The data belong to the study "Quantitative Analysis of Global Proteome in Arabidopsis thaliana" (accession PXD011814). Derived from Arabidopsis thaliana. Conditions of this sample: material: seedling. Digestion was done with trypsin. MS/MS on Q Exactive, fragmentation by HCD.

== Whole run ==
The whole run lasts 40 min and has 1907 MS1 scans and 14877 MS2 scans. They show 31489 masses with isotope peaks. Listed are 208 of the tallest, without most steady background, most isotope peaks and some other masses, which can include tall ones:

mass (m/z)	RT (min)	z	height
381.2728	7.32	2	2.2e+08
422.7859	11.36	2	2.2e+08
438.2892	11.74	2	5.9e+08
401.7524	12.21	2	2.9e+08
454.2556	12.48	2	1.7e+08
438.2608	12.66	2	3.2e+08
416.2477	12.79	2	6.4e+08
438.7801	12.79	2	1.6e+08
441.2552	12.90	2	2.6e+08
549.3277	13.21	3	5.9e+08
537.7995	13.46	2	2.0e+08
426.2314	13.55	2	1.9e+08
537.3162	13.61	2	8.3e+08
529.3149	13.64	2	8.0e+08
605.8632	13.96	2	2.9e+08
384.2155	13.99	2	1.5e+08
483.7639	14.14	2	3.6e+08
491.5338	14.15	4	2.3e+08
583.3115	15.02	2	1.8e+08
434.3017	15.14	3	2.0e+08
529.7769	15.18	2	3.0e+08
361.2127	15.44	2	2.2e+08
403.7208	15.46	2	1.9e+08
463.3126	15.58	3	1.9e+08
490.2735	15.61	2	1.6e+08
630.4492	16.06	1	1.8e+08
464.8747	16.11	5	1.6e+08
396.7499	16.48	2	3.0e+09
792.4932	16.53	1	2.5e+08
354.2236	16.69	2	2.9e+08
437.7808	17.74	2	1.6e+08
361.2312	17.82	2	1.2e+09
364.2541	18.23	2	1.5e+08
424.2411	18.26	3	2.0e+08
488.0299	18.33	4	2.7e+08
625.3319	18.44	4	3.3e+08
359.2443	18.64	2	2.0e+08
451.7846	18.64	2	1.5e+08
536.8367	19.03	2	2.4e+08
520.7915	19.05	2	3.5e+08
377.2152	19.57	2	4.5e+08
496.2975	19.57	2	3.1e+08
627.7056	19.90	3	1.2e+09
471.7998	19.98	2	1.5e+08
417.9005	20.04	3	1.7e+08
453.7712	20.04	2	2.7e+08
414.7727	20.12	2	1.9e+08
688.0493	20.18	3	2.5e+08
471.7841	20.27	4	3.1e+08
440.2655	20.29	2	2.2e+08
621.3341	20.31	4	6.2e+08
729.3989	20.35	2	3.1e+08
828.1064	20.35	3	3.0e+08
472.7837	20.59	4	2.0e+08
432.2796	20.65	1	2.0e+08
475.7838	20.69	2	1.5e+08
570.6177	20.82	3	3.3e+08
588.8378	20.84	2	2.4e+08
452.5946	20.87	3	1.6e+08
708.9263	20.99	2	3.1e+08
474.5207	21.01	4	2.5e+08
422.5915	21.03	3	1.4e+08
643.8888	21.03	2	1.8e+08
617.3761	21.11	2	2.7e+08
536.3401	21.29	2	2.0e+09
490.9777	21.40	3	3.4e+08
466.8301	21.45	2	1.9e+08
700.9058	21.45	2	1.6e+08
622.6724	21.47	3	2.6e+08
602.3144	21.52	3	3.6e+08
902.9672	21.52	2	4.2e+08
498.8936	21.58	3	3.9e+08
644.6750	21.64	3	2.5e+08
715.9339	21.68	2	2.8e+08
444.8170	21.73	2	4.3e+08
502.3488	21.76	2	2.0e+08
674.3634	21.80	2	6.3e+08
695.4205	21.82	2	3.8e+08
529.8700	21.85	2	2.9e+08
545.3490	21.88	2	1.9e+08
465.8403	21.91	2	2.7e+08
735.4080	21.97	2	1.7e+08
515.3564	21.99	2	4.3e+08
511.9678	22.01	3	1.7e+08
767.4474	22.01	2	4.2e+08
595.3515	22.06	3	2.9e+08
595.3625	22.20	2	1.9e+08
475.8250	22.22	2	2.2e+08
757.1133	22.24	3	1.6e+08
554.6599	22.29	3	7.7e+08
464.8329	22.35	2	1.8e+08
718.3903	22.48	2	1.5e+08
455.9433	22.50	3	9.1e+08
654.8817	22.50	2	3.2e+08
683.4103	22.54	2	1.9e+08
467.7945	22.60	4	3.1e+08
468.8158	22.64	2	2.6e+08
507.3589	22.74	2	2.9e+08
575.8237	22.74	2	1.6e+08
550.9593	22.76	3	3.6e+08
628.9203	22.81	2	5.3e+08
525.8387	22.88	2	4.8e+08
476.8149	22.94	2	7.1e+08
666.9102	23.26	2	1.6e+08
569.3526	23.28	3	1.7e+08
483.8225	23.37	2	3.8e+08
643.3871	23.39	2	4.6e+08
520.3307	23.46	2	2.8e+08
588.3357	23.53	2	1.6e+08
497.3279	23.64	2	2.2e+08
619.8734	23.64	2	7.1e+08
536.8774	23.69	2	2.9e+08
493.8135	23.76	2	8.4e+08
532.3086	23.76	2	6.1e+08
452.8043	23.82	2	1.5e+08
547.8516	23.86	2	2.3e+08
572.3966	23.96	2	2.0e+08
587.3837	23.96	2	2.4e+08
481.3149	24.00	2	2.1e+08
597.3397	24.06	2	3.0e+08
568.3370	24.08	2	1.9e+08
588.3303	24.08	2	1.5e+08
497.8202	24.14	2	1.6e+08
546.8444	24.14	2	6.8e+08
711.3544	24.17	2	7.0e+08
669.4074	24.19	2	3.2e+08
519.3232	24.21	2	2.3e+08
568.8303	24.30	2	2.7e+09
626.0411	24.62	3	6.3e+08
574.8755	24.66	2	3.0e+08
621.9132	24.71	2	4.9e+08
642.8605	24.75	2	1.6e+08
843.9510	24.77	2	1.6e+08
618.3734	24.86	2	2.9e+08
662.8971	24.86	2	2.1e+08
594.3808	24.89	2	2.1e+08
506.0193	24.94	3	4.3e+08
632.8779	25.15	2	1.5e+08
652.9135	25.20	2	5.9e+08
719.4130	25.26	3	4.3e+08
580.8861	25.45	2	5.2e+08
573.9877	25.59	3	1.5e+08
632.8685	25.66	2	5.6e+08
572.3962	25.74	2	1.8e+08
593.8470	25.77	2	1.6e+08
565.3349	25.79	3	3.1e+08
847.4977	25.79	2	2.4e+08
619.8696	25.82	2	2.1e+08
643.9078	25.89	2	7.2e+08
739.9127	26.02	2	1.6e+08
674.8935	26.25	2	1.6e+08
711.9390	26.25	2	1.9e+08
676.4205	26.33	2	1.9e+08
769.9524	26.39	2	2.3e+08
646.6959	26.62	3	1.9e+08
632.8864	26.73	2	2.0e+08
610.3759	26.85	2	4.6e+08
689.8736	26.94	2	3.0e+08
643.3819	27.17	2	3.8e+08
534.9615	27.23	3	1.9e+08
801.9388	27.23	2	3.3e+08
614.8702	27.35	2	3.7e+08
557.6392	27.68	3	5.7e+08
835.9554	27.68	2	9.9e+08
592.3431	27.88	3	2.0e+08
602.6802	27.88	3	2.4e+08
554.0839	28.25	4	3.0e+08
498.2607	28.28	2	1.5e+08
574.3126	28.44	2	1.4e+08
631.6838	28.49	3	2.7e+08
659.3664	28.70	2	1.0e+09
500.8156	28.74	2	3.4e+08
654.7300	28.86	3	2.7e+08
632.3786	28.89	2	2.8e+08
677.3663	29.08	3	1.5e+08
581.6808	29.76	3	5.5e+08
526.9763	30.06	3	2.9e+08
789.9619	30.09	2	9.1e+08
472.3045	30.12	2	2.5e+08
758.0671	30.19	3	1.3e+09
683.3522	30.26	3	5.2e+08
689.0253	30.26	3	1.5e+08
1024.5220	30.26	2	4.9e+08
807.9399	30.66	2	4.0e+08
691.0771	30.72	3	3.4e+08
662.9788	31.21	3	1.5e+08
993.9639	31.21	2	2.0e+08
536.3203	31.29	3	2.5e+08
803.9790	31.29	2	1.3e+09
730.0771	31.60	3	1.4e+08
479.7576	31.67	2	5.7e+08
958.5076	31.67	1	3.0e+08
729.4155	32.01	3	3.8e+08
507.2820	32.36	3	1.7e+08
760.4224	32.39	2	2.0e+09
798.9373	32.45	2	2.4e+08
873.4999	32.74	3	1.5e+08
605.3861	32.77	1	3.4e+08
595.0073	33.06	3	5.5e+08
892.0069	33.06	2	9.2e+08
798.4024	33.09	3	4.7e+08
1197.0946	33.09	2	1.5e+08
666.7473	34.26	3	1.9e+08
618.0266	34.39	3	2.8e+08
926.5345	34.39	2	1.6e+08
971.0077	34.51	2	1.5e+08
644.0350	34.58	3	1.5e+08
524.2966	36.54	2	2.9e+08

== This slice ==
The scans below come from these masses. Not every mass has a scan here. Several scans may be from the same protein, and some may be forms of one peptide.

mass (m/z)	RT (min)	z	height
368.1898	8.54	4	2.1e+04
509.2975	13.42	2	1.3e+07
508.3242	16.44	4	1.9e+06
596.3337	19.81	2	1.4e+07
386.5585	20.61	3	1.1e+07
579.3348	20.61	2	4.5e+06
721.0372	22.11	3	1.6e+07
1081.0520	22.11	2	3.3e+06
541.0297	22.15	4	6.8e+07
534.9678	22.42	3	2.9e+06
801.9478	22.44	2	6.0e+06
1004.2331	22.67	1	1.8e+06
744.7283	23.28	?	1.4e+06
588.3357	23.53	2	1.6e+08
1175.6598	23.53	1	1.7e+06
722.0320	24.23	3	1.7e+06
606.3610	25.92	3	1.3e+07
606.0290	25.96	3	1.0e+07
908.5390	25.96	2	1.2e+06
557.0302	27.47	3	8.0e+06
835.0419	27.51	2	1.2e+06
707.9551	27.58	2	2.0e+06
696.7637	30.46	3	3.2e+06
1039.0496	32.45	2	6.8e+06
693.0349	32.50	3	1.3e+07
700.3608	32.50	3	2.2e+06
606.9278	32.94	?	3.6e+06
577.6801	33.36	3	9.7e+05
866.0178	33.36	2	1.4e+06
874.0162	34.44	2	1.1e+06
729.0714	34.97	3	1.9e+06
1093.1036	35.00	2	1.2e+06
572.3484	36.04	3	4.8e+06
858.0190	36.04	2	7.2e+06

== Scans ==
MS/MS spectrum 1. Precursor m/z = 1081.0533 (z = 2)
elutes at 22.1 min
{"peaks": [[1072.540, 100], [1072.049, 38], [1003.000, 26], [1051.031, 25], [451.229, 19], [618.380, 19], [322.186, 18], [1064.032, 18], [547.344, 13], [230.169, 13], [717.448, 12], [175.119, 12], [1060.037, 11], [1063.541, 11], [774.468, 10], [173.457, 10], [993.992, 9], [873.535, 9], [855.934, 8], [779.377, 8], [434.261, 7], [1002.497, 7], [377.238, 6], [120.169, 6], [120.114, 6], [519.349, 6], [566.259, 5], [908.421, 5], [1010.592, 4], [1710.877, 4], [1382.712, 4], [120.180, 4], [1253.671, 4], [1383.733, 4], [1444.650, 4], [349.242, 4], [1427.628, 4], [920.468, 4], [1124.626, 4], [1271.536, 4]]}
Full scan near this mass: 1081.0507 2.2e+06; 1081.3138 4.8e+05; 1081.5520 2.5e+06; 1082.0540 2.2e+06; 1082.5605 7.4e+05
Possible peptides:
- (tmt)-FGLAVGVHNEEGRDEFR	0.99
Protein: Nitrilase 1 (NIT1, P32961) (or a close relative)
Interpreted peaks:
y1: 175.119
y2: 322.186
y3: 451.229
y4: 566.259
y6: 779.377
y7: 908.421
y12: 1444.650
b1: 377.238
b2: 434.261
b3: 547.344
b4: 618.380
b5: 717.448
b6: 774.468
b7: 873.535
b8: 1010.592
b9: 1124.626
b10: 1253.671
b11: 1382.712
b14: 1710.877
b14²⁺: 855.934
b15²⁺: 920.468
b16²⁺: 993.992
y10-NH3: 1271.536
y12-NH3: 1427.628
a1: 349.242
a3: 519.349
parent-H2O²⁺: 1072.049
parent-NH3²⁺: 1072.540
intact tag: 230.169

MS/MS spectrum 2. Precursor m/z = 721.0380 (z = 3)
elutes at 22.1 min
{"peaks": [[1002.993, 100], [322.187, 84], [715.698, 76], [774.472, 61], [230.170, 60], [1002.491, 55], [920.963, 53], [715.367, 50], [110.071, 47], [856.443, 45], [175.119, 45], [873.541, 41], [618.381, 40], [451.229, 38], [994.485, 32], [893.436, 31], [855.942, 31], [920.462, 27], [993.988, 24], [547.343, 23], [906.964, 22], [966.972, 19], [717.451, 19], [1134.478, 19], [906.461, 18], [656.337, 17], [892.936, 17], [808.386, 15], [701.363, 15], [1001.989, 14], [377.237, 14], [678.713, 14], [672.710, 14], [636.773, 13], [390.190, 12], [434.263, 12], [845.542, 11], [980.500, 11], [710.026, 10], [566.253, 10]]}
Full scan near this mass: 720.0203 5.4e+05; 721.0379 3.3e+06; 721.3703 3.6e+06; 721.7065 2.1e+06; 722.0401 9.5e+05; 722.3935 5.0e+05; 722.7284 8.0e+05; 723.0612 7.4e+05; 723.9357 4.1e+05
The same neutral mass as scan 1, in a different charge state and at about the same time. Shared peaks include that scan's b7, b14²⁺, b15²⁺, b16²⁺, y1, y2, y3 and y4.
Possible peptides:
- (tmt)-FGLAVGVHNEEGRDEFR	0.99
Protein: Nitrilase 1 (NIT1, P32961) (or a close relative)
Interpreted peaks:
y1: 175.119
y2: 322.187
y3: 451.229
y4: 566.253
y6²⁺: 390.190
y16²⁺: 892.936
b1: 377.237
b2: 434.263
b3: 547.343
b4: 618.381
b5: 717.451
b6: 774.472
b7: 873.541
b14²⁺: 855.942
b15²⁺: 920.462
b16²⁺: 993.988
y9-NH3: 1134.478
a7: 845.542
parent-NH3³⁺: 715.367
imm H: 110.071
intact tag: 230.170
parent-NH3³⁺ iso1: 715.698
b14²⁺ iso1: 856.443
y16²⁺ iso1: 893.436
b15²⁺ iso1: 920.963
b16²⁺ iso1: 994.485

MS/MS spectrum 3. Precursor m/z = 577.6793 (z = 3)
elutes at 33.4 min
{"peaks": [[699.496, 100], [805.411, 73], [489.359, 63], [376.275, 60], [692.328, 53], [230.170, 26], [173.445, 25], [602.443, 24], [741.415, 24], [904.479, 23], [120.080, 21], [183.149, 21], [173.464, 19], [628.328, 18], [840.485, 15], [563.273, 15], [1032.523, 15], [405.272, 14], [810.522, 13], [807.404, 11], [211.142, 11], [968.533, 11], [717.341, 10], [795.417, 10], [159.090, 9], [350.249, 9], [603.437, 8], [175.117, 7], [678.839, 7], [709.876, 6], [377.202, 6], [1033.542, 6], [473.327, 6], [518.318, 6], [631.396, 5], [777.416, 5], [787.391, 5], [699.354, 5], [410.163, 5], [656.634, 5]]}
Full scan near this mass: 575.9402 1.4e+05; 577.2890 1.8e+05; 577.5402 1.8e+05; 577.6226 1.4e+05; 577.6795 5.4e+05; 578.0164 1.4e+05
Possible peptides:
- (tmt)-M(ox)WELVQPLLK(tmt)	0.99
Protein: Nucleic acid-binding, OB-fold-like protein (F24G16.250, Q9M1X8)
Interpreted peaks:
y1: 376.275
y2: 489.359
y3: 602.443
y4: 699.496
y4²⁺: 350.249
b1: 377.202
b3: 692.328
b4: 805.411
b5: 904.479
y5-NH3: 810.522
b3-CH4SO: 628.328
b4-CH4SO: 741.415
b5-CH4SO: 840.485
b6-CH4SO: 968.533
a4: 777.416
imm W: 159.090
intact tag: 230.170

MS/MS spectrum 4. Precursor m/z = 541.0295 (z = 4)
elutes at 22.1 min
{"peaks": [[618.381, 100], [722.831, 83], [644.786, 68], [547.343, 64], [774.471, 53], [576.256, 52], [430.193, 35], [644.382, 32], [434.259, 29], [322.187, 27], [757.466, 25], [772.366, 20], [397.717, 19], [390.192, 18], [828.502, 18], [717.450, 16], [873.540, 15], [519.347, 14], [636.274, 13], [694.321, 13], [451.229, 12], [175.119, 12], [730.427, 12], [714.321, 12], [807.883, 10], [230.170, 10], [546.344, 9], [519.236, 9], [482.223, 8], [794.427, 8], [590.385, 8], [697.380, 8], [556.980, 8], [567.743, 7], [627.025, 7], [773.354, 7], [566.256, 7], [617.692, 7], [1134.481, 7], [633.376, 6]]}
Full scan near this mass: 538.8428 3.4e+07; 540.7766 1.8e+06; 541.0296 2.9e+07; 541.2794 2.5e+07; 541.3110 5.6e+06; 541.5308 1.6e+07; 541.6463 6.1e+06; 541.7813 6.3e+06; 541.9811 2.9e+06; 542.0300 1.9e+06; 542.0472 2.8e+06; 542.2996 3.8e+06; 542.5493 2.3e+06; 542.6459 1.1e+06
Same neutral mass as scan 1, in a different charge state and at about the same time. Shared peaks include that scan's b4, b5, b6, b7, y1, y2, y3 and y4.
Possible peptides:
- (tmt)-FGLAVGVHNEEGRDEFR	0.99
Protein: Nitrilase 1 (NIT1, P32961) (or a close relative)
Interpreted peaks:
y1: 175.119
y2: 322.187
y3: 451.229
y4: 566.256
y6²⁺: 390.192
y8²⁺: 519.236
y9²⁺: 576.256
y10²⁺: 644.786
y10³⁺: 430.193
y11²⁺: 694.321
y12²⁺: 722.831
y12³⁺: 482.223
y13²⁺: 772.366
y14²⁺: 807.883
b2: 434.259
b3: 547.343
b4: 618.381
b5: 717.450
b6: 774.471
b7: 873.540
y9-NH3: 1134.481
y9-NH3²⁺: 567.743
y10-NH3²⁺: 636.274
y12-NH3²⁺: 714.321
a3: 519.347
a4: 590.385
intact tag: 230.170

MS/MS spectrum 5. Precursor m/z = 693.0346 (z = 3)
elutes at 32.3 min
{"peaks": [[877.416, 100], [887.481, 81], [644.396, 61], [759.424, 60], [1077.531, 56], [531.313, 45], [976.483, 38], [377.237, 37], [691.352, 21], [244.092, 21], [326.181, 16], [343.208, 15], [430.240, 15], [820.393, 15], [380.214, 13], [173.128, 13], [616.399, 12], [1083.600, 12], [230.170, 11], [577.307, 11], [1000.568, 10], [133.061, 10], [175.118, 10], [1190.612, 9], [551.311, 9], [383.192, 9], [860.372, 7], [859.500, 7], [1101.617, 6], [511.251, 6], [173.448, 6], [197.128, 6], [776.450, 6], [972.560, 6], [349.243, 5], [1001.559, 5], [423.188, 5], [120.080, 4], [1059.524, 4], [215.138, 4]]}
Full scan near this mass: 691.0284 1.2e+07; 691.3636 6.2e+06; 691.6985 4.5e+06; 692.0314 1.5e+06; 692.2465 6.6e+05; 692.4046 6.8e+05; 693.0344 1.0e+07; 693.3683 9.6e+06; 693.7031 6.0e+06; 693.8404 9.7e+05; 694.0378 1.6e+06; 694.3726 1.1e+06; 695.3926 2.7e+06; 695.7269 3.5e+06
Possible peptides:
- (tmt)-FPGIDQITVGENFSPAR	0.99
Protein: Stress-response A/B barrel domain-containing protein UP3 (UP3, Q9SIP1)
Interpreted peaks:
y1: 175.118
y3: 343.208
y4: 430.240
y5: 577.307
y6: 691.352
y7: 820.393
y8: 877.416
y9: 976.483
y10: 1077.531
y11: 1190.612
b1: 377.237
b3: 531.313
b4: 644.396
b5: 759.424
b6: 887.481
b7: 1000.568
b8: 1101.617
y3-NH3: 326.181
y10-H2O: 1059.524
b8-H2O: 1083.600
a1: 349.243
a4: 616.399
internal IT-H2O: 197.128
internal IT: 215.138
internal DQ: 244.092
internal PGID: 383.192
internal PGIDQ: 511.251
imm F: 120.080
intact tag: 230.170

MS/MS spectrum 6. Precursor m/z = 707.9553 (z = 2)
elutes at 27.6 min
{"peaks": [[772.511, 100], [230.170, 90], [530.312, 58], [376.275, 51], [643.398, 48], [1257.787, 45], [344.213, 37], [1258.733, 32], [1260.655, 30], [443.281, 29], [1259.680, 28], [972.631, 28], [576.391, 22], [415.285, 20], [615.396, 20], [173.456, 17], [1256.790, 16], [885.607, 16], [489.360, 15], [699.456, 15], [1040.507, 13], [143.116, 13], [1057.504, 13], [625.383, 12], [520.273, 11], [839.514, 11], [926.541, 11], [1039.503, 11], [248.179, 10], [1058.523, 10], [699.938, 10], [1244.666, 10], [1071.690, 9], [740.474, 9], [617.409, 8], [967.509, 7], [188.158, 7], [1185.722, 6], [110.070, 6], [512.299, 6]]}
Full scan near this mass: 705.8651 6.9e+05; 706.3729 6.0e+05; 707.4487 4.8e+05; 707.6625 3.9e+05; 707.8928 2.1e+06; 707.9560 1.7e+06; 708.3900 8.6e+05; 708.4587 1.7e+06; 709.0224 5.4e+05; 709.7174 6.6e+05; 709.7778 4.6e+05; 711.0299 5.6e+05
Possible peptides:
- (tmt)-NVSLPVSLK(tmt)	0.99
Protein: Probable galactinol--sucrose galactosyltransferase 6 (RFS6, Q8RX87)
Interpreted peaks:
y1: 376.275
y2: 489.360
y3: 576.391
y5: 772.511
y7: 972.631
y8: 1071.690
b1: 344.213
b2: 443.281
b3: 530.312
b4: 643.398
b6: 839.514
b7: 926.541
b3-H2O: 512.299
b4-H2O: 625.383
a2: 415.285
intact tag: 230.170

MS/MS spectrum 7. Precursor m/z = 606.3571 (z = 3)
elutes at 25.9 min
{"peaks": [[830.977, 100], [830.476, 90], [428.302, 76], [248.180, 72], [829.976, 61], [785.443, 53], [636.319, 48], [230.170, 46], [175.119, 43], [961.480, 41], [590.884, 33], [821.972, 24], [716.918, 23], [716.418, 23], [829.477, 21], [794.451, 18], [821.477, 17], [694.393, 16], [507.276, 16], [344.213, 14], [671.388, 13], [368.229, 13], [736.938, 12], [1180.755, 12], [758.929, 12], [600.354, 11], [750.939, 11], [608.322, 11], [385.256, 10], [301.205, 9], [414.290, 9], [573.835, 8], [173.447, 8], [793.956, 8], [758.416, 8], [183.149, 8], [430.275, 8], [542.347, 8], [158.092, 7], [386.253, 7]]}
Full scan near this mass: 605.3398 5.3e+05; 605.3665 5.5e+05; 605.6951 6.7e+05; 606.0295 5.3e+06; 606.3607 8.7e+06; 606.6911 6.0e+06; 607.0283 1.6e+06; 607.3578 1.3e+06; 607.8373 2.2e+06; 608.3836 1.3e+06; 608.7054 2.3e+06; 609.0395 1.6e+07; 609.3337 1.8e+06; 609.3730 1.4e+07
Possible peptides:
- (tmt)-NYEPLDLK(tmt)PLR with an M+1 precursor	0.90
Protein: Homoserine kinase (HSK, Q8L7R2)
Interpreted peaks:
y1: 175.119
y3: 385.256
y5²⁺: 428.302
y8: 1180.755
y8²⁺: 590.884
y10²⁺: 736.938
b1: 344.213
b2: 507.276
b3: 636.319
b6: 961.480
b8²⁺: 716.418
b10²⁺: 821.477
y1-NH3: 158.092
y3-NH3: 368.229
a3: 608.322
parent-NH3³⁺: 600.354
intact tag: 230.170
b8²⁺ iso1: 716.918
b10²⁺ iso1: 821.972

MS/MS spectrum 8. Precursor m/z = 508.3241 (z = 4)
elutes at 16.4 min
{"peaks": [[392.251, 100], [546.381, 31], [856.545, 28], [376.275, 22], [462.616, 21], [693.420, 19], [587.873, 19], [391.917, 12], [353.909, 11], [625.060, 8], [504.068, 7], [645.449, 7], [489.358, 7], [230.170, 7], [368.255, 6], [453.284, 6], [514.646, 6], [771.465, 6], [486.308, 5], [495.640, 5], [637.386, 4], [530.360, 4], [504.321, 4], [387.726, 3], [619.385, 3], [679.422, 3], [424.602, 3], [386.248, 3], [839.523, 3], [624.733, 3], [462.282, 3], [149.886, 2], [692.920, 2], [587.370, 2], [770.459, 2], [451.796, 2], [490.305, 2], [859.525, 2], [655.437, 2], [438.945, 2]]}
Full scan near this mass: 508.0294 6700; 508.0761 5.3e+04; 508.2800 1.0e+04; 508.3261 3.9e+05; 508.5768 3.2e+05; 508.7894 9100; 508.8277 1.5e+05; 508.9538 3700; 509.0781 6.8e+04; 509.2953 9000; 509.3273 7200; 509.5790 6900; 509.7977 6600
Possible peptides:
- (tmt)-K(tmt)K(tmt)DDPNVGIK(tmt)	0.99
Protein: Probable galactinol--sucrose galactosyltransferase 6 (RFS6, Q8RX87)
Interpreted peaks:
y1: 376.275
y2: 489.358
y3: 546.381
y4: 645.449
y6: 856.545
b3²⁺: 530.360
b3³⁺: 353.909
b4²⁺: 587.873
b4³⁺: 392.251
b5³⁺: 424.602
b6²⁺: 693.420
b6³⁺: 462.616
b7³⁺: 495.640
b8²⁺: 771.465
b8³⁺: 514.646
y6-NH3: 839.523
parent-NH3⁴⁺: 504.068
intact tag: 230.170
parent-NH3⁴⁺ iso1: 504.321

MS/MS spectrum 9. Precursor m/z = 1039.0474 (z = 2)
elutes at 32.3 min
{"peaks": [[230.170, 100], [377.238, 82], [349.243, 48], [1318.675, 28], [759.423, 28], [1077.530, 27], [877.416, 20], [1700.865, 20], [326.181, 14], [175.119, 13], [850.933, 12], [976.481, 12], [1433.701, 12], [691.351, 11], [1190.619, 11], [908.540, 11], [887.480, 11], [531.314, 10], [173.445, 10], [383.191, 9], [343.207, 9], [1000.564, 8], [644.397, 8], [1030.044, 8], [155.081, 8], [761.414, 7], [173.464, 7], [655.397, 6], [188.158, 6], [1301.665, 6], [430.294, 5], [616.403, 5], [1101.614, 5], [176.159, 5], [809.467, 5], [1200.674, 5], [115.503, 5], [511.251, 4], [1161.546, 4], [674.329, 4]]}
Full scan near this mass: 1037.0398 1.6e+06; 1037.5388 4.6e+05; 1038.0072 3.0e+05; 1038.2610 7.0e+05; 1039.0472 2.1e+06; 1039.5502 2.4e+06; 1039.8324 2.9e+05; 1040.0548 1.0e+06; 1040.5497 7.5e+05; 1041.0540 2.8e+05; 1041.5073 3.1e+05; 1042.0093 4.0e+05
Same neutral mass as scan 5, in a different charge state and at about the same time. Recurring here: that scan's b8, y1, y3, y6, y8, y9, y10 and y11.
Possible peptides:
- (tmt)-FPGIDQITVGENFSPAR	0.99
Protein: Stress-response A/B barrel domain-containing protein UP3 (UP3, Q9SIP1)
Interpreted peaks:
y1: 175.119
y3: 343.207
y6: 691.351
y8: 877.416
y9: 976.481
y10: 1077.530
y11: 1190.619
y12: 1318.675
y13: 1433.701
y16: 1700.865
y16²⁺: 850.933
b1: 377.238
b3: 531.314
b4: 644.397
b5: 759.423
b6: 887.480
b7: 1000.564
b8: 1101.614
b9: 1200.674
y3-NH3: 326.181
y6-NH3: 674.329
a1: 349.243
a4: 616.403
parent-H2O²⁺: 1030.044
internal PG: 155.081
internal PGID: 383.191
internal PGIDQ: 511.251
intact tag: 230.170

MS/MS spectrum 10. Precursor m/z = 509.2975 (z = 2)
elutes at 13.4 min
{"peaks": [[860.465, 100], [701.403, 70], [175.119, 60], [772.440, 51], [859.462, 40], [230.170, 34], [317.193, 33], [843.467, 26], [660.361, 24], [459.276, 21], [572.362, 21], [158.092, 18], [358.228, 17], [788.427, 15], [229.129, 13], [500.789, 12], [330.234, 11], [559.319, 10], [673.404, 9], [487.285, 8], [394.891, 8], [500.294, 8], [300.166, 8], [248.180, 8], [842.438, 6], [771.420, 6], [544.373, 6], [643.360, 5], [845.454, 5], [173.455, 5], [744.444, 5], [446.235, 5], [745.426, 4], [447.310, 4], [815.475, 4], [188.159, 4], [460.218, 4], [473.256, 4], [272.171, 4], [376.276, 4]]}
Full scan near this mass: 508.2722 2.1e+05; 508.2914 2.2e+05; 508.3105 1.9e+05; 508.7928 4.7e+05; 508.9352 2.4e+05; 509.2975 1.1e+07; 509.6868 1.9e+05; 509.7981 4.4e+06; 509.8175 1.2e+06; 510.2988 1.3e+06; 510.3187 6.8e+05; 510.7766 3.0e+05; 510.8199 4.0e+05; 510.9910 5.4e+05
Possible peptides:
- (tmt)-QTLEAAR	0.99
Protein: Ubiquitin domain-containing protein DSK2b (DSK2B, Q9SII8) (or a close relative)
Interpreted peaks:
y1: 175.119
y3: 317.193
y4: 446.235
y5: 559.319
y6: 660.361
b1: 358.228
b2: 459.276
b3: 572.362
b4: 701.403
b5: 772.440
y1-NH3: 158.092
y2-NH3: 229.129
y3-NH3: 300.166
a1: 330.234
a4: 673.404
a5: 744.444
parent-H2O²⁺: 500.294
parent-NH3²⁺: 500.789
intact tag: 230.170

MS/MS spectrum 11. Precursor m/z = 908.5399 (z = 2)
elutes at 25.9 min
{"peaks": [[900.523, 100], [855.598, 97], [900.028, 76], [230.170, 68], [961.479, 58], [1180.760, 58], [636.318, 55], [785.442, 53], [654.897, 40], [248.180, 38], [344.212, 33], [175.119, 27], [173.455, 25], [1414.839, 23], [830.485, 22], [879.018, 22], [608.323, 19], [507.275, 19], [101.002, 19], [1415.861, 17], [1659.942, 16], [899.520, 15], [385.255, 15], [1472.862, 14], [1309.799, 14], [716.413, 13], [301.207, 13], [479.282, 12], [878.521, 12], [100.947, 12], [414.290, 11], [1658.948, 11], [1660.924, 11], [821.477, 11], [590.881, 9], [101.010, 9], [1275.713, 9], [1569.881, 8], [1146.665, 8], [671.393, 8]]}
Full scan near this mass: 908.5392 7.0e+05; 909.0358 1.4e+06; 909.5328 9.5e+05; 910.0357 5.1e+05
Possible peptides:
- (tmt)-NYEPLDLK(tmt)PLR	0.99
Protein: Homoserine kinase (HSK, Q8L7R2)
Interpreted peaks:
y1: 175.119
y3: 385.255
y5: 855.598
y8: 1180.760
y8²⁺: 590.881
y9: 1309.799
y10: 1472.862
b1: 344.212
b2: 507.275
b3: 636.318
b6: 961.479
b8²⁺: 716.413
b10²⁺: 821.477
a2: 479.282
a3: 608.323
parent-NH3²⁺: 900.028
intact tag: 230.170
parent-NH3²⁺ iso1: 900.523

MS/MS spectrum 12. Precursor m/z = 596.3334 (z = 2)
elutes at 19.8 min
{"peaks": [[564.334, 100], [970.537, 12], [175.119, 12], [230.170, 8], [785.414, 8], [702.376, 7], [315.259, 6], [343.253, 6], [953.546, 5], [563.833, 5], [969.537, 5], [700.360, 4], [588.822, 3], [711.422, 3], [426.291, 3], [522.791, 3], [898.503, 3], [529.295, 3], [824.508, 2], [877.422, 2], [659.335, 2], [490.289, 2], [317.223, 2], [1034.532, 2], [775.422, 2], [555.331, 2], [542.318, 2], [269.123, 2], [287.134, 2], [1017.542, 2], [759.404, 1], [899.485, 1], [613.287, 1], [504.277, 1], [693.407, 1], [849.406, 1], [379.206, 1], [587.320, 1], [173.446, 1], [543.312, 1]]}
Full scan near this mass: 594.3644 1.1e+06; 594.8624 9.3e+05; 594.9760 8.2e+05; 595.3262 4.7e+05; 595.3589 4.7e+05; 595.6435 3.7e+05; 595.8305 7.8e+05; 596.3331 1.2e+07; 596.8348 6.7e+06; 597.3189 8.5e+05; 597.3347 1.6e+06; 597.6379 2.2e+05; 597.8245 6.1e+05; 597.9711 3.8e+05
Possible peptides:
- (tmt)-LM(ox)PTSLER	0.99
Protein: Nitrilase 1 (NIT1, P32961) (or a close relative)
Interpreted peaks:
y1: 175.119
y4: 504.277
y6: 702.376
y7: 849.406
b1: 343.253
b2: 490.289
b5: 775.422
b7: 1017.542
y2-NH3: 287.134
y7-CH4SO: 785.414
b2-CH4SO: 426.291
b5-CH4SO: 711.422
b6-CH4SO: 824.508
b7-CH4SO: 953.546
a1: 315.259
parent-CH4SO²⁺: 564.334
intact tag: 230.170

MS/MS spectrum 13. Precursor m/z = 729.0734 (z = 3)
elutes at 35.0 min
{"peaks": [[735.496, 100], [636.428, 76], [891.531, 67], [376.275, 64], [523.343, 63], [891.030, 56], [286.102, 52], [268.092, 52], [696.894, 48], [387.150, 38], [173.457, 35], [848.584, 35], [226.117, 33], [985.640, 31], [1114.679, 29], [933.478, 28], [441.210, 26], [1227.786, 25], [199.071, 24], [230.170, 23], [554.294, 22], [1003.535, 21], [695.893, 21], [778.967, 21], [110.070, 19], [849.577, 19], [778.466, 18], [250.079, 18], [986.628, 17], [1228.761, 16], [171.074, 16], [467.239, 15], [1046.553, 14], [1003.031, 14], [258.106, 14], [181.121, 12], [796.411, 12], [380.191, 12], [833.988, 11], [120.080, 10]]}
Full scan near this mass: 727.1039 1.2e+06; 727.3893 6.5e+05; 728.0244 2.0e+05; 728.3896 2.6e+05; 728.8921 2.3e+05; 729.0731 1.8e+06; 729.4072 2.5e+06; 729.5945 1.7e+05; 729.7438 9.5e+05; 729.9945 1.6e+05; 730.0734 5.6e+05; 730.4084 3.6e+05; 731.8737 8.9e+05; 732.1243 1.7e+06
Possible peptides:
- (ac)-SSSTPQSQIIEHIVLFK(tmt)	0.99
Protein: Stress-response A/B barrel domain-containing protein UP3 (UP3, Q9SIP1)
Interpreted peaks:
y1: 376.275
y2: 523.343
y3: 636.428
y4: 735.496
y5: 848.584
y6: 985.640
y7: 1114.679
y11²⁺: 778.466
y13²⁺: 891.030
y12-NH3²⁺: 833.988
b2-H2O: 199.071
b3-H2O: 286.102
b4-H2O: 387.150
internal PQ: 226.117
internal IEH: 380.191
internal PQSQ: 441.210
internal PQSQI: 554.294
imm H: 110.070
imm F: 120.080
intact tag: 230.170
y11²⁺ iso1: 778.967
y13²⁺ iso1: 891.531

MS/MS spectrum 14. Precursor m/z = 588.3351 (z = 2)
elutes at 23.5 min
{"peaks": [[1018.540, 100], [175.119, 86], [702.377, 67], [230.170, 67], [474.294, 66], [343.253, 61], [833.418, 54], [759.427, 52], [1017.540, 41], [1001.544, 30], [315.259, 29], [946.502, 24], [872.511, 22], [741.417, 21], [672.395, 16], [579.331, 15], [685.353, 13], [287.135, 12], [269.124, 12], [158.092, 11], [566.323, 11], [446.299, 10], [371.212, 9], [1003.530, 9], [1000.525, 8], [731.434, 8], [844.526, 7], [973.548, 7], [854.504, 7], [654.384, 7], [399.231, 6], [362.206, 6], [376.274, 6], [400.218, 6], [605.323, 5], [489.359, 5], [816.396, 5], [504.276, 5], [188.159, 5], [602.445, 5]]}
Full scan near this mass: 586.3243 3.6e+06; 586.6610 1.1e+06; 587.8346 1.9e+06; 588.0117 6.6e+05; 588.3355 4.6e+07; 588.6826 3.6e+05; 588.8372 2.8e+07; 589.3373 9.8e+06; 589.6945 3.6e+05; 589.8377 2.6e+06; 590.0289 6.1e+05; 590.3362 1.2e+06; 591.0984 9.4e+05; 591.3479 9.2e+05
Against scan 12, the neutral mass is about 16.00 Da lighter. Recurring here: that scan's b1, y1, y4 and y6. Shifted by that mass: scan 12's b2 to 474.294, b5 to 759.427, b7 to 1001.544, y7 to 833.418.
Possible peptides:
- (tmt)-LMPTSLER	0.99
Protein: Nitrilase 1 (NIT1, P32961) (or a close relative)
Interpreted peaks:
y1: 175.119
y4: 504.276
y5: 605.323
y6: 702.377
y7: 833.418
b1: 343.253
b2: 474.294
b4: 672.395
b5: 759.427
b6: 872.511
b7: 1001.544
y1-NH3: 158.092
y2-NH3: 287.135
y3-H2O: 399.231
y3-NH3: 400.218
y6-NH3: 685.353
y7-NH3: 816.396
b4-H2O: 654.384
b5-H2O: 741.417
b6-H2O: 854.504
a1: 315.259
a2: 446.299
a5: 731.434
parent-H2O²⁺: 579.331
intact tag: 230.170

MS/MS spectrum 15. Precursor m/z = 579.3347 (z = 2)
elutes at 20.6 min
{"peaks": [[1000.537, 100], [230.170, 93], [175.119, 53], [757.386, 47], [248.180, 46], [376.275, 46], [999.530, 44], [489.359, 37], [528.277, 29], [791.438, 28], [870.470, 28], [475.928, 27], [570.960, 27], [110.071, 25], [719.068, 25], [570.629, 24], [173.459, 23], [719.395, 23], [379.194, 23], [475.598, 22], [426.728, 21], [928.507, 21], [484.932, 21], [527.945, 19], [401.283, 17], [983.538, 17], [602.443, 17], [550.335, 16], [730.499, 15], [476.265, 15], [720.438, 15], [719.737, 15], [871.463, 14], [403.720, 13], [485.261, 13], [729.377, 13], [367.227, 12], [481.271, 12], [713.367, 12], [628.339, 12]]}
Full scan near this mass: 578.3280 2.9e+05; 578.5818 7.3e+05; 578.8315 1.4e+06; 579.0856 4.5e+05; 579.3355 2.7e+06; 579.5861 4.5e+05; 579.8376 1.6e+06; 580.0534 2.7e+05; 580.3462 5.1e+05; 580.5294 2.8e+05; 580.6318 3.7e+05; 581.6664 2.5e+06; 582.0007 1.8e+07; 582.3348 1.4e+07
Possible peptides:
- (tmt)-HNFELLR	0.98
Protein: Probable galactinol--sucrose galactosyltransferase 6 (RFS6, Q8RX87)
Interpreted peaks:
y1: 175.119
y3: 401.283
y6: 791.438
b1: 367.227
b2: 481.271
b3: 628.339
b4: 757.386
b4²⁺: 379.194
b5: 870.470
b6: 983.538
b5-H2O²⁺: 426.728
imm H: 110.071
intact tag: 230.170

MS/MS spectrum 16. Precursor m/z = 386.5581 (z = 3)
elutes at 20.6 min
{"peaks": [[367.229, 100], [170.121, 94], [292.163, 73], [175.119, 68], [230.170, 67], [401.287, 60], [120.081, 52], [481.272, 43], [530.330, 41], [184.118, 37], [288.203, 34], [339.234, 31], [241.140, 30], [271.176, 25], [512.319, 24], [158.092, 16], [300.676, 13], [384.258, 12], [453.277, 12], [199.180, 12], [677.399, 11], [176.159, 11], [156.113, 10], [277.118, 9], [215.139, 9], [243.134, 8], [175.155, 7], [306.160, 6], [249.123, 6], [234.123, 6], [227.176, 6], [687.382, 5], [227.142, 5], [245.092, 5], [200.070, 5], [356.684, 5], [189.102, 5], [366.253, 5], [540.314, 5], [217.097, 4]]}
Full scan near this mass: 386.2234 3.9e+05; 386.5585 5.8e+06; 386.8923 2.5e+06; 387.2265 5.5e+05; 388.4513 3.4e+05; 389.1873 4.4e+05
The same neutral mass as scan 15, at another charge and at about the same time. The peaks in common include scan 15's b1, b2, y1 and y3.
Possible peptides:
- (tmt)-HNFELLR	0.99
Protein: Probable galactinol--sucrose galactosyltransferase 6 (RFS6, Q8RX87)
Interpreted peaks:
y1: 175.119
y2: 288.203
y3: 401.287
y4: 530.330
y5: 677.399
b1: 367.229
b1²⁺: 184.118
b2: 481.272
b2²⁺: 241.140
y1-NH3: 158.092
y2-NH3: 271.176
y3-NH3: 384.258
y4-H2O: 512.319
b3-NH3²⁺: 306.160
a1: 339.234
a2: 453.277
internal LL-CO: 199.180
internal EL-CO: 215.139
internal LL: 227.176
internal EL: 243.134
internal FE-CO: 249.123
internal FE: 277.118
imm F: 120.081
intact tag: 230.170

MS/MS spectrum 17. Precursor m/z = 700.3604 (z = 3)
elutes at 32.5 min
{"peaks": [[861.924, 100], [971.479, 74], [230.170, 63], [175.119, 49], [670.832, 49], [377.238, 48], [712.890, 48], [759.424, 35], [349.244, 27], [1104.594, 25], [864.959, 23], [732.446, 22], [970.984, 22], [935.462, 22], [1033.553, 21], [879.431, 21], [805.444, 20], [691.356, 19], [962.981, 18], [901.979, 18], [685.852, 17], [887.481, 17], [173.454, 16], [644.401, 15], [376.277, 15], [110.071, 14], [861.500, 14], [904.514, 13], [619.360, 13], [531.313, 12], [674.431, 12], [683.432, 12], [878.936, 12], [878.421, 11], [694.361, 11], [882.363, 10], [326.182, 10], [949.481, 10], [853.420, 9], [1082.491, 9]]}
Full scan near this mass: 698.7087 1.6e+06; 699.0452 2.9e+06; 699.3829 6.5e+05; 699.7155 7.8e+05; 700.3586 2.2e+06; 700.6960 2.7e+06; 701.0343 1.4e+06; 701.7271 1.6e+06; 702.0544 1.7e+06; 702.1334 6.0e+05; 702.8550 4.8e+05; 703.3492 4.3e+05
Possible peptides: unassigned

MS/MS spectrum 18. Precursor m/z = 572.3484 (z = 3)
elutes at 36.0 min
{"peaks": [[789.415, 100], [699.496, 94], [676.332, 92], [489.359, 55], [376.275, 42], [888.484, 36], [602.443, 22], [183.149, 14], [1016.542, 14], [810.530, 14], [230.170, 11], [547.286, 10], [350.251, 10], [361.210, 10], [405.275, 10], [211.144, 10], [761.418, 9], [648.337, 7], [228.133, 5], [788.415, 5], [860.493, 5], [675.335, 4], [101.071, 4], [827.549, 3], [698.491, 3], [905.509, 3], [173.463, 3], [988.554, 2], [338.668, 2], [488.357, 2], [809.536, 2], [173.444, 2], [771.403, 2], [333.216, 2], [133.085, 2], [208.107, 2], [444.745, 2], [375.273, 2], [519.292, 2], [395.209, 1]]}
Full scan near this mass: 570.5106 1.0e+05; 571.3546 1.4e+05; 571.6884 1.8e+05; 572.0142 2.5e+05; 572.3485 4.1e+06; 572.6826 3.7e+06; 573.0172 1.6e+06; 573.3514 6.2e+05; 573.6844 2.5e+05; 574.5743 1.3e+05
Compared with scan 3, this peptide measures about 15.99 Da lighter. Shared peaks include scan 3's y1, y2, y3, y4 and y4²⁺. Shifted by that mass: that scan's b1 to 361.210, b3 to 676.332, b4 to 789.415, b5 to 888.484.
Possible peptides:
- (tmt)-MWELVQPLLK(tmt)	0.99
Protein: Nucleic acid-binding, OB-fold-like protein (F24G16.250, Q9M1X8)
Interpreted peaks:
y1: 376.275
y2: 489.359
y3: 602.443
y4: 699.496
y4²⁺: 350.251
y5: 827.549
b1: 361.210
b2: 547.286
b3: 676.332
b4: 789.415
b5: 888.484
b6: 1016.542
y5-NH3: 810.530
b4-H2O: 771.403
a1: 333.216
a2: 519.292
a3: 648.337
a4: 761.418
a5: 860.493
internal PL-CO: 183.149
internal PL: 211.144
internal VQ: 228.133
imm Q: 101.071
intact tag: 230.170

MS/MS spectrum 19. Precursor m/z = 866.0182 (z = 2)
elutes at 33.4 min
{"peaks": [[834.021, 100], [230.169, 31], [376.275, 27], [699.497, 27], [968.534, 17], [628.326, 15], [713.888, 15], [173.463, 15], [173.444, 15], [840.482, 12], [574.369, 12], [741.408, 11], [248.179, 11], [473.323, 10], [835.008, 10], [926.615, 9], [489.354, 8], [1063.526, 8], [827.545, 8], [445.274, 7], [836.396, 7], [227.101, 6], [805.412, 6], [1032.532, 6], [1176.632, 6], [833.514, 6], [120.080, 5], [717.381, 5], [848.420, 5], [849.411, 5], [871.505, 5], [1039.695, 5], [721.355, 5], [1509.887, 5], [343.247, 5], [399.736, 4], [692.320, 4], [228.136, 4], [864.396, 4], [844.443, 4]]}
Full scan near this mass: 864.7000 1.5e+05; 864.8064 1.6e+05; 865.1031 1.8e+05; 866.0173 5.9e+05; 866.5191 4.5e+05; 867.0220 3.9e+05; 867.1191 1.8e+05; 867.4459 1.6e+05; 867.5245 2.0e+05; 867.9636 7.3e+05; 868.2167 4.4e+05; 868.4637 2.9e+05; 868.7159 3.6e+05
The same neutral mass as scan 3, in a different charge state and at about the same time. Shared peaks include scan 3's b3, b4, y1, y2 and y4.
Possible peptides:
- (tmt)-M(ox)WELVQPLLK(tmt)	0.99
Protein: Nucleic acid-binding, OB-fold-like protein (F24G16.250, Q9M1X8)
Interpreted peaks:
y1: 376.275
y2: 489.354
y4: 699.497
y5: 827.545
y6: 926.615
y7: 1039.695
b3: 692.320
b4: 805.412
b6: 1032.532
b3-CH4SO: 628.326
b4-CH4SO: 741.408
b6-CH4SO: 968.534
intact tag: 230.169

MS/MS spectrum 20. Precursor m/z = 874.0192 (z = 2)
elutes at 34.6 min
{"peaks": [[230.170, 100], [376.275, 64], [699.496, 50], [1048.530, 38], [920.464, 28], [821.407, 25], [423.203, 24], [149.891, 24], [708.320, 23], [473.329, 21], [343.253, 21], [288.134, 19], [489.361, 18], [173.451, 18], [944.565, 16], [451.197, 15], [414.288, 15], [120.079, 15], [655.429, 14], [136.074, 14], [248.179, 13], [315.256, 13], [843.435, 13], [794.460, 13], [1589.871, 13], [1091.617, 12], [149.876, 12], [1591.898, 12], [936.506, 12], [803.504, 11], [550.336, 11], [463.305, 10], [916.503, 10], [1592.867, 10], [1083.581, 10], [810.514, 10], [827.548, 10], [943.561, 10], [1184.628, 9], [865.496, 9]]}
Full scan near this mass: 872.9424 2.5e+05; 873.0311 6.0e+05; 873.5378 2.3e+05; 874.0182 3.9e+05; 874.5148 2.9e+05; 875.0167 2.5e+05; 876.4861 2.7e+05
Against scan 18, this peptide measures about 32.00 Da heavier. The peaks in common include that scan's y1, y2, y4 and y5. Moved by the same mass: that scan's b3 to 708.320, b4 to 821.407, b5 to 920.464, b6 to 1048.530.
Possible peptides:
- (tmt)-MW(diox)ELVQPLLK(tmt)	0.70
- (tmt)-M(diox)WELVQPLLK(tmt)	0.20
The peaks do not settle the modification site.
Protein: Nucleic acid-binding, OB-fold-like protein (F24G16.250, Q9M1X8)
Interpreted peaks under the best match:
y1: 376.275
y2: 489.361
y4: 699.496
y5: 827.548
y5²⁺: 414.288
b3: 708.320
b4: 821.407
b5: 920.464
b6: 1048.530
y5-NH3: 810.514
parent-NH3²⁺: 865.496
intact tag: 230.170

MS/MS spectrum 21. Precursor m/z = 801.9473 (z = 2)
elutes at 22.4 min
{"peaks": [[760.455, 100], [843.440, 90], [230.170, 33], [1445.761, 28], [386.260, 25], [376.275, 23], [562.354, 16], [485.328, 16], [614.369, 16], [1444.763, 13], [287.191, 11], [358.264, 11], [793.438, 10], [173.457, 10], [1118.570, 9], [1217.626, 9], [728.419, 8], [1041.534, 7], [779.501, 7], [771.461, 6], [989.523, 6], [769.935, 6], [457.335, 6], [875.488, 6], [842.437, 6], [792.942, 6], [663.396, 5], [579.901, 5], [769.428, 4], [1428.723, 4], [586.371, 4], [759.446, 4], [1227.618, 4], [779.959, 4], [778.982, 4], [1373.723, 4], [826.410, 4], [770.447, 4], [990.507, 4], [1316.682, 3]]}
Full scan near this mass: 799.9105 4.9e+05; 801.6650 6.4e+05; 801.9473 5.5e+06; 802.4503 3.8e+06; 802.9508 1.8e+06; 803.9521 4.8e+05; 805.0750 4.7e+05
Possible peptides:
- (tmt)-GVVENDPTWK(tmt)	0.99
Protein: Probable galactinol--sucrose galactosyltransferase 6 (RFS6, Q8RX87)
Interpreted peaks:
y1: 376.275
y2: 562.354
y3: 663.396
y4: 760.455
y5: 875.488
y6: 989.523
y7: 1118.570
y8: 1217.626
b1: 287.191
b2: 386.260
b3: 485.328
b4: 614.369
b5: 728.419
b6: 843.440
b8: 1041.534
b9: 1227.618
b6-NH3: 826.410
a2: 358.264
a3: 457.335
a4: 586.371
parent-H2O²⁺: 792.942
parent-NH3²⁺: 793.438
intact tag: 230.170

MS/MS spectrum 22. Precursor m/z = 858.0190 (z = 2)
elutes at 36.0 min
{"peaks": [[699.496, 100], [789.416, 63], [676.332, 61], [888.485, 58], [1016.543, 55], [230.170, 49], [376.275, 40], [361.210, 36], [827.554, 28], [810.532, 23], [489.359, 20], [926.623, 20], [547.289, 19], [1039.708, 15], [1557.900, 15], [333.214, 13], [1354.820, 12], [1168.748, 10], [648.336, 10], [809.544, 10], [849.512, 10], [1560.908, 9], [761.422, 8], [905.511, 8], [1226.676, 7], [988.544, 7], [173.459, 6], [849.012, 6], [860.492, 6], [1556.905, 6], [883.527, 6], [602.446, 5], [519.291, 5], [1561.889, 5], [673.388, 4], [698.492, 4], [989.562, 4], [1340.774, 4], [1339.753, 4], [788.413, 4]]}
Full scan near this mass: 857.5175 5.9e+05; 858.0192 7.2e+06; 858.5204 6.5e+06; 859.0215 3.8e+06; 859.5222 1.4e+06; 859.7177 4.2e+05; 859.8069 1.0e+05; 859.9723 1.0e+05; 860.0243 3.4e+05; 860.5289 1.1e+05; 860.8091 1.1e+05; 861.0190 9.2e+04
The same neutral mass as scan 18, in a different charge state and at about the same time. The peaks in common include that scan's b4, b5, b6, y1, y2, y3, y4 and y5.
Possible peptides:
- (tmt)-MWELVQPLLK(tmt)	0.99
Protein: Nucleic acid-binding, OB-fold-like protein (F24G16.250, Q9M1X8)
Interpreted peaks:
y1: 376.275
y2: 489.359
y3: 602.446
y4: 699.496
y5: 827.554
y6: 926.623
y7: 1039.708
y8: 1168.748
y9: 1354.820
b1: 361.210
b2: 547.289
b3: 676.332
b4: 789.416
b5: 888.485
b6: 1016.543
b8: 1226.676
b9: 1339.753
y5-NH3: 810.532
a1: 333.214
a2: 519.291
a3: 648.336
a4: 761.422
a5: 860.492
a6: 988.544
parent-H2O²⁺: 849.012
parent-NH3²⁺: 849.512
intact tag: 230.170

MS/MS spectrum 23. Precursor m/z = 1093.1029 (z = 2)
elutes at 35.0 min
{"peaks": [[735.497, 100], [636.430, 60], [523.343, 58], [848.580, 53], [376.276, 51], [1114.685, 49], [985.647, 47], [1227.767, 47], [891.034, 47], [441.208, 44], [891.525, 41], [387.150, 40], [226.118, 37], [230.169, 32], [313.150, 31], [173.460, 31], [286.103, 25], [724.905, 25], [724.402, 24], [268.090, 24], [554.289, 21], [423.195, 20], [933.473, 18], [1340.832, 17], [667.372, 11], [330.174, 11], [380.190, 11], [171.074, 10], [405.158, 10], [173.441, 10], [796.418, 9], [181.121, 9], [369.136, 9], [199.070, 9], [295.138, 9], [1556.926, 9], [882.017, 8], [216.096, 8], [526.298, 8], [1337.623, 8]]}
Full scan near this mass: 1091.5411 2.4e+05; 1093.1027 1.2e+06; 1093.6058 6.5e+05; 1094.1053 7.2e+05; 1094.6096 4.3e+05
The same neutral mass as scan 13, at another charge and at about the same time. Shared peaks include scan 13's y1, y2, y3, y4, y5, y6, y7 and y13²⁺.
Possible peptides:
- (ac)-SSSTPQSQIIEHIVLFK(tmt)	0.99
Protein: Stress-response A/B barrel domain-containing protein UP3 (UP3, Q9SIP1)
Interpreted peaks:
y1: 376.276
y2: 523.343
y3: 636.430
y4: 735.497
y5: 848.580
y6: 985.647
y7: 1114.685
y8: 1227.767
y9: 1340.832
y13²⁺: 891.034
b4: 405.158
b12: 1337.623
y13-H2O²⁺: 882.017
b2-H2O: 199.070
b3-H2O: 286.103
b4-H2O: 387.150
internal QS: 216.096
internal PQ: 226.118
internal PQS-H2O: 295.138
internal PQS: 313.150
internal PQSQ: 441.208
intact tag: 230.169

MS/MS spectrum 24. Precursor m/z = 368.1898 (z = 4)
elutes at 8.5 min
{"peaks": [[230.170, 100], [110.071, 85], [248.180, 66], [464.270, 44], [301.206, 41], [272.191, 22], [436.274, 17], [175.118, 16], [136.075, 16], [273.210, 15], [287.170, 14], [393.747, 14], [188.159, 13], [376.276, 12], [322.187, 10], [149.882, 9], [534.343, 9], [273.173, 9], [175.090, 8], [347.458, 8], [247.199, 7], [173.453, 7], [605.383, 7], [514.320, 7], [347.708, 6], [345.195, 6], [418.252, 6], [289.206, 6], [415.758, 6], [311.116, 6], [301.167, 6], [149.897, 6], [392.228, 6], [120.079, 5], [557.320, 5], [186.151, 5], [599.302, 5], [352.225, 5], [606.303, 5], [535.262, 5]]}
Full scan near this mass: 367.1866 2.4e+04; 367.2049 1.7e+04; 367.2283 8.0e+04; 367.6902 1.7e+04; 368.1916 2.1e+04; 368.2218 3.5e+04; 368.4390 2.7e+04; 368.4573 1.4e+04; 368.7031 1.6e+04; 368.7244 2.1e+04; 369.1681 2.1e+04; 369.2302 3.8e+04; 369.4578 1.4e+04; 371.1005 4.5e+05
Possible peptides: unassigned

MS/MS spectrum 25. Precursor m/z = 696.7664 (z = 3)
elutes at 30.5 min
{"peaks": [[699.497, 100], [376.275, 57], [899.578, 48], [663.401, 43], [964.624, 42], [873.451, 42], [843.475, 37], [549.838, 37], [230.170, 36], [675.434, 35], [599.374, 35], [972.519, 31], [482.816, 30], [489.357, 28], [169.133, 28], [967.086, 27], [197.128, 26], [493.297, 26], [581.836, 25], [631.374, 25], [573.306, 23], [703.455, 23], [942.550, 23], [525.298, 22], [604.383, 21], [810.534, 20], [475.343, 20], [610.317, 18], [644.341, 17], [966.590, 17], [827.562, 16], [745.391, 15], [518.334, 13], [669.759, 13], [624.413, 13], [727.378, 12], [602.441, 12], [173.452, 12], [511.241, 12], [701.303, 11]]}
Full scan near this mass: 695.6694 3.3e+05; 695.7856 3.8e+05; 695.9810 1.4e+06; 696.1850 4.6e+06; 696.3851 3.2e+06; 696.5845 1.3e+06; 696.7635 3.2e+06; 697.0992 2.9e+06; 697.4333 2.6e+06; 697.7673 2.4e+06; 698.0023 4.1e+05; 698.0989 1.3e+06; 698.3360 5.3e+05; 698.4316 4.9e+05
Relative to scan 19, the neutral mass is about 357.26 Da heavier. The peaks in common include that scan's y1, y2, y4 and y5.
Possible peptides:
- (tmt)-K(tmt)M(ox)WELVQPLLK(tmt)	0.99
Protein: Nucleic acid-binding, OB-fold-like protein (F24G16.250, Q9M1X8)
Interpreted peaks:
y1: 376.275
y2: 489.357
y3: 602.441
y4: 699.497
y5: 827.562
b4²⁺: 525.298
b5²⁺: 581.836
b6²⁺: 631.374
y5-NH3: 810.534
parent-CH4SO³⁺: 675.434
intact tag: 230.170
Probably co-isolated: (tmt)-EVDATQVPVEANVVPVPDSTSNVPVVEVK(tmt)/5 at m/z 695.98, with y2 475.343, b3 573.306, y3 604.383, b4 644.341, y4 703.455, b5 745.391, b6 873.451, y6 899.578, b7 972.519

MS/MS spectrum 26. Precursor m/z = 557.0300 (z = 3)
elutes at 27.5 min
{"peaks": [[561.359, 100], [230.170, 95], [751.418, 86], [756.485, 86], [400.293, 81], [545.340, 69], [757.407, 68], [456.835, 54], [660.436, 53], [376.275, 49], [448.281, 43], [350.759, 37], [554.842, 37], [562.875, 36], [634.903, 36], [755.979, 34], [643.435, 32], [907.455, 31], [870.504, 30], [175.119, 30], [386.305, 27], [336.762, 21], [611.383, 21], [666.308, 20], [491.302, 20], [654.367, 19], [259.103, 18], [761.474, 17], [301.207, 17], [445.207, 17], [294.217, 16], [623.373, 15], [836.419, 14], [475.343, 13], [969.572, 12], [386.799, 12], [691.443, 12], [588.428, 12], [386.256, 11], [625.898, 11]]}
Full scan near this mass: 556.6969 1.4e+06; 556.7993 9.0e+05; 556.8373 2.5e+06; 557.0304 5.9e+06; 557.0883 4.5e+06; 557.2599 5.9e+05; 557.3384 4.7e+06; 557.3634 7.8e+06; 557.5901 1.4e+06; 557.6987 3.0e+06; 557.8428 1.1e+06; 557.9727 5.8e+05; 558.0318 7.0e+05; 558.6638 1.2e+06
Possible peptides:
- (tmt)-K(tmt)LVLPDGSILR	0.99
Protein: Probable galactinol--sucrose galactosyltransferase 6 (RFS6, Q8RX87)
Interpreted peaks:
y1: 175.119
y5: 545.340
y8: 870.504
y9: 969.572
b1²⁺: 294.217
b2²⁺: 350.759
b3²⁺: 400.293
b4²⁺: 456.835
b6²⁺: 562.875
b8²⁺: 634.903
b9²⁺: 691.443
b8-H2O²⁺: 625.898
intact tag: 230.170
Probably co-isolated: (tmt)-AFLVTNQLK(tmt)PYDK(tmt)/4 at m/z 556.84, with y1 376.275, y2 491.302, b3 561.359, y3 654.367, y4 751.418, b5 761.474

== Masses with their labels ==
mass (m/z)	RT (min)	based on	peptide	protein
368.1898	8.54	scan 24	unknown	-
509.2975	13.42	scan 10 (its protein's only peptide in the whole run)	(tmt)-QTLEAAR	DSK2B (or a close relative) (rests on one peptide)
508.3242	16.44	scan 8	(tmt)-K(tmt)K(tmt)DDPNVGIK(tmt)	RFS6
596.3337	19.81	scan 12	(tmt)-LM(ox)PTSLER	NIT1 (or a close relative)
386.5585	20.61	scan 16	(tmt)-HNFELLR	RFS6
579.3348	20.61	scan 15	(tmt)-HNFELLR	RFS6
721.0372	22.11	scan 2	(tmt)-FGLAVGVHNEEGRDEFR	NIT1 (or a close relative)
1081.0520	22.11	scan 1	(tmt)-FGLAVGVHNEEGRDEFR	NIT1 (or a close relative)
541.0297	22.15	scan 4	(tmt)-FGLAVGVHNEEGRDEFR	NIT1 (or a close relative)
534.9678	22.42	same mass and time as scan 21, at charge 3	(tmt)-GVVENDPTWK(tmt)	RFS6
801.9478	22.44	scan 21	(tmt)-GVVENDPTWK(tmt)	RFS6
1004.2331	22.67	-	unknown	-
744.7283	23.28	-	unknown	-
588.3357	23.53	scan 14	(tmt)-LMPTSLER	NIT1 (or a close relative)
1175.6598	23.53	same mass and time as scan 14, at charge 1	(tmt)-LMPTSLER	NIT1 (or a close relative)
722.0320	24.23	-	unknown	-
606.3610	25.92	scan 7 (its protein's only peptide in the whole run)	(tmt)-NYEPLDLK(tmt)PLR with an M+1 precursor	HSK (rests on one peptide)
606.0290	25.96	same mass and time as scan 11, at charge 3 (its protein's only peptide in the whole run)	(tmt)-NYEPLDLK(tmt)PLR	HSK (rests on one peptide)
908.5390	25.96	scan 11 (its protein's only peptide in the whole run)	(tmt)-NYEPLDLK(tmt)PLR	HSK (rests on one peptide)
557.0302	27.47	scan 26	(tmt)-K(tmt)LVLPDGSILR	RFS6
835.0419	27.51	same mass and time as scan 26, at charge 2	(tmt)-K(tmt)LVLPDGSILR	RFS6
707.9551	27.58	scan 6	(tmt)-NVSLPVSLK(tmt)	RFS6
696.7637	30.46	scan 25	(tmt)-K(tmt)M(ox)WELVQPLLK(tmt)	F24G16.250
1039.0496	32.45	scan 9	(tmt)-FPGIDQITVGENFSPAR	UP3
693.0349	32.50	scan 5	(tmt)-FPGIDQITVGENFSPAR	UP3
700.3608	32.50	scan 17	unknown	-
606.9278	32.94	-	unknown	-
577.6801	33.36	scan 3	(tmt)-M(ox)WELVQPLLK(tmt)	F24G16.250
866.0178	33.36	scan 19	(tmt)-M(ox)WELVQPLLK(tmt)	F24G16.250
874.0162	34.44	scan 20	(tmt)-MW(diox)ELVQPLLK(tmt) (site uncertain)	F24G16.250
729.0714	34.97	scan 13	(ac)-SSSTPQSQIIEHIVLFK(tmt)	UP3
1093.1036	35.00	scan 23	(ac)-SSSTPQSQIIEHIVLFK(tmt)	UP3
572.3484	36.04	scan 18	(tmt)-MWELVQPLLK(tmt)	F24G16.250
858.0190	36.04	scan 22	(tmt)-MWELVQPLLK(tmt)	F24G16.250

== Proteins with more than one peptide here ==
- Scans 1, 2, 4, 12 and 14: 2 peptides of Nitrilase 1 (NIT1, P32961). These scans cover residues 77-93 and 153-160 of its 346 residues. Each could also come from a close relative.
- Scans 3, 18, 19, 20, 22 and 25: 2 peptides of Nucleic acid-binding, OB-fold-like protein (F24G16.250, Q9M1X8). These scans cover residues 231-241 of its 273 residues.
- Scans 5, 9, 13 and 23: 2 peptides of Stress-response A/B barrel domain-containing protein UP3 (UP3, Q9SIP1). These scans cover residues 40-56 and 189-205 of its 263 residues.
- Scans 6, 8, 15, 16, 21 and 26: 5 peptides of Probable galactinol--sucrose galactosyltransferase 6 (RFS6, Q8RX87). These scans cover residues 280-289, 335-344, 511-528 and 633-641 of its 749 residues.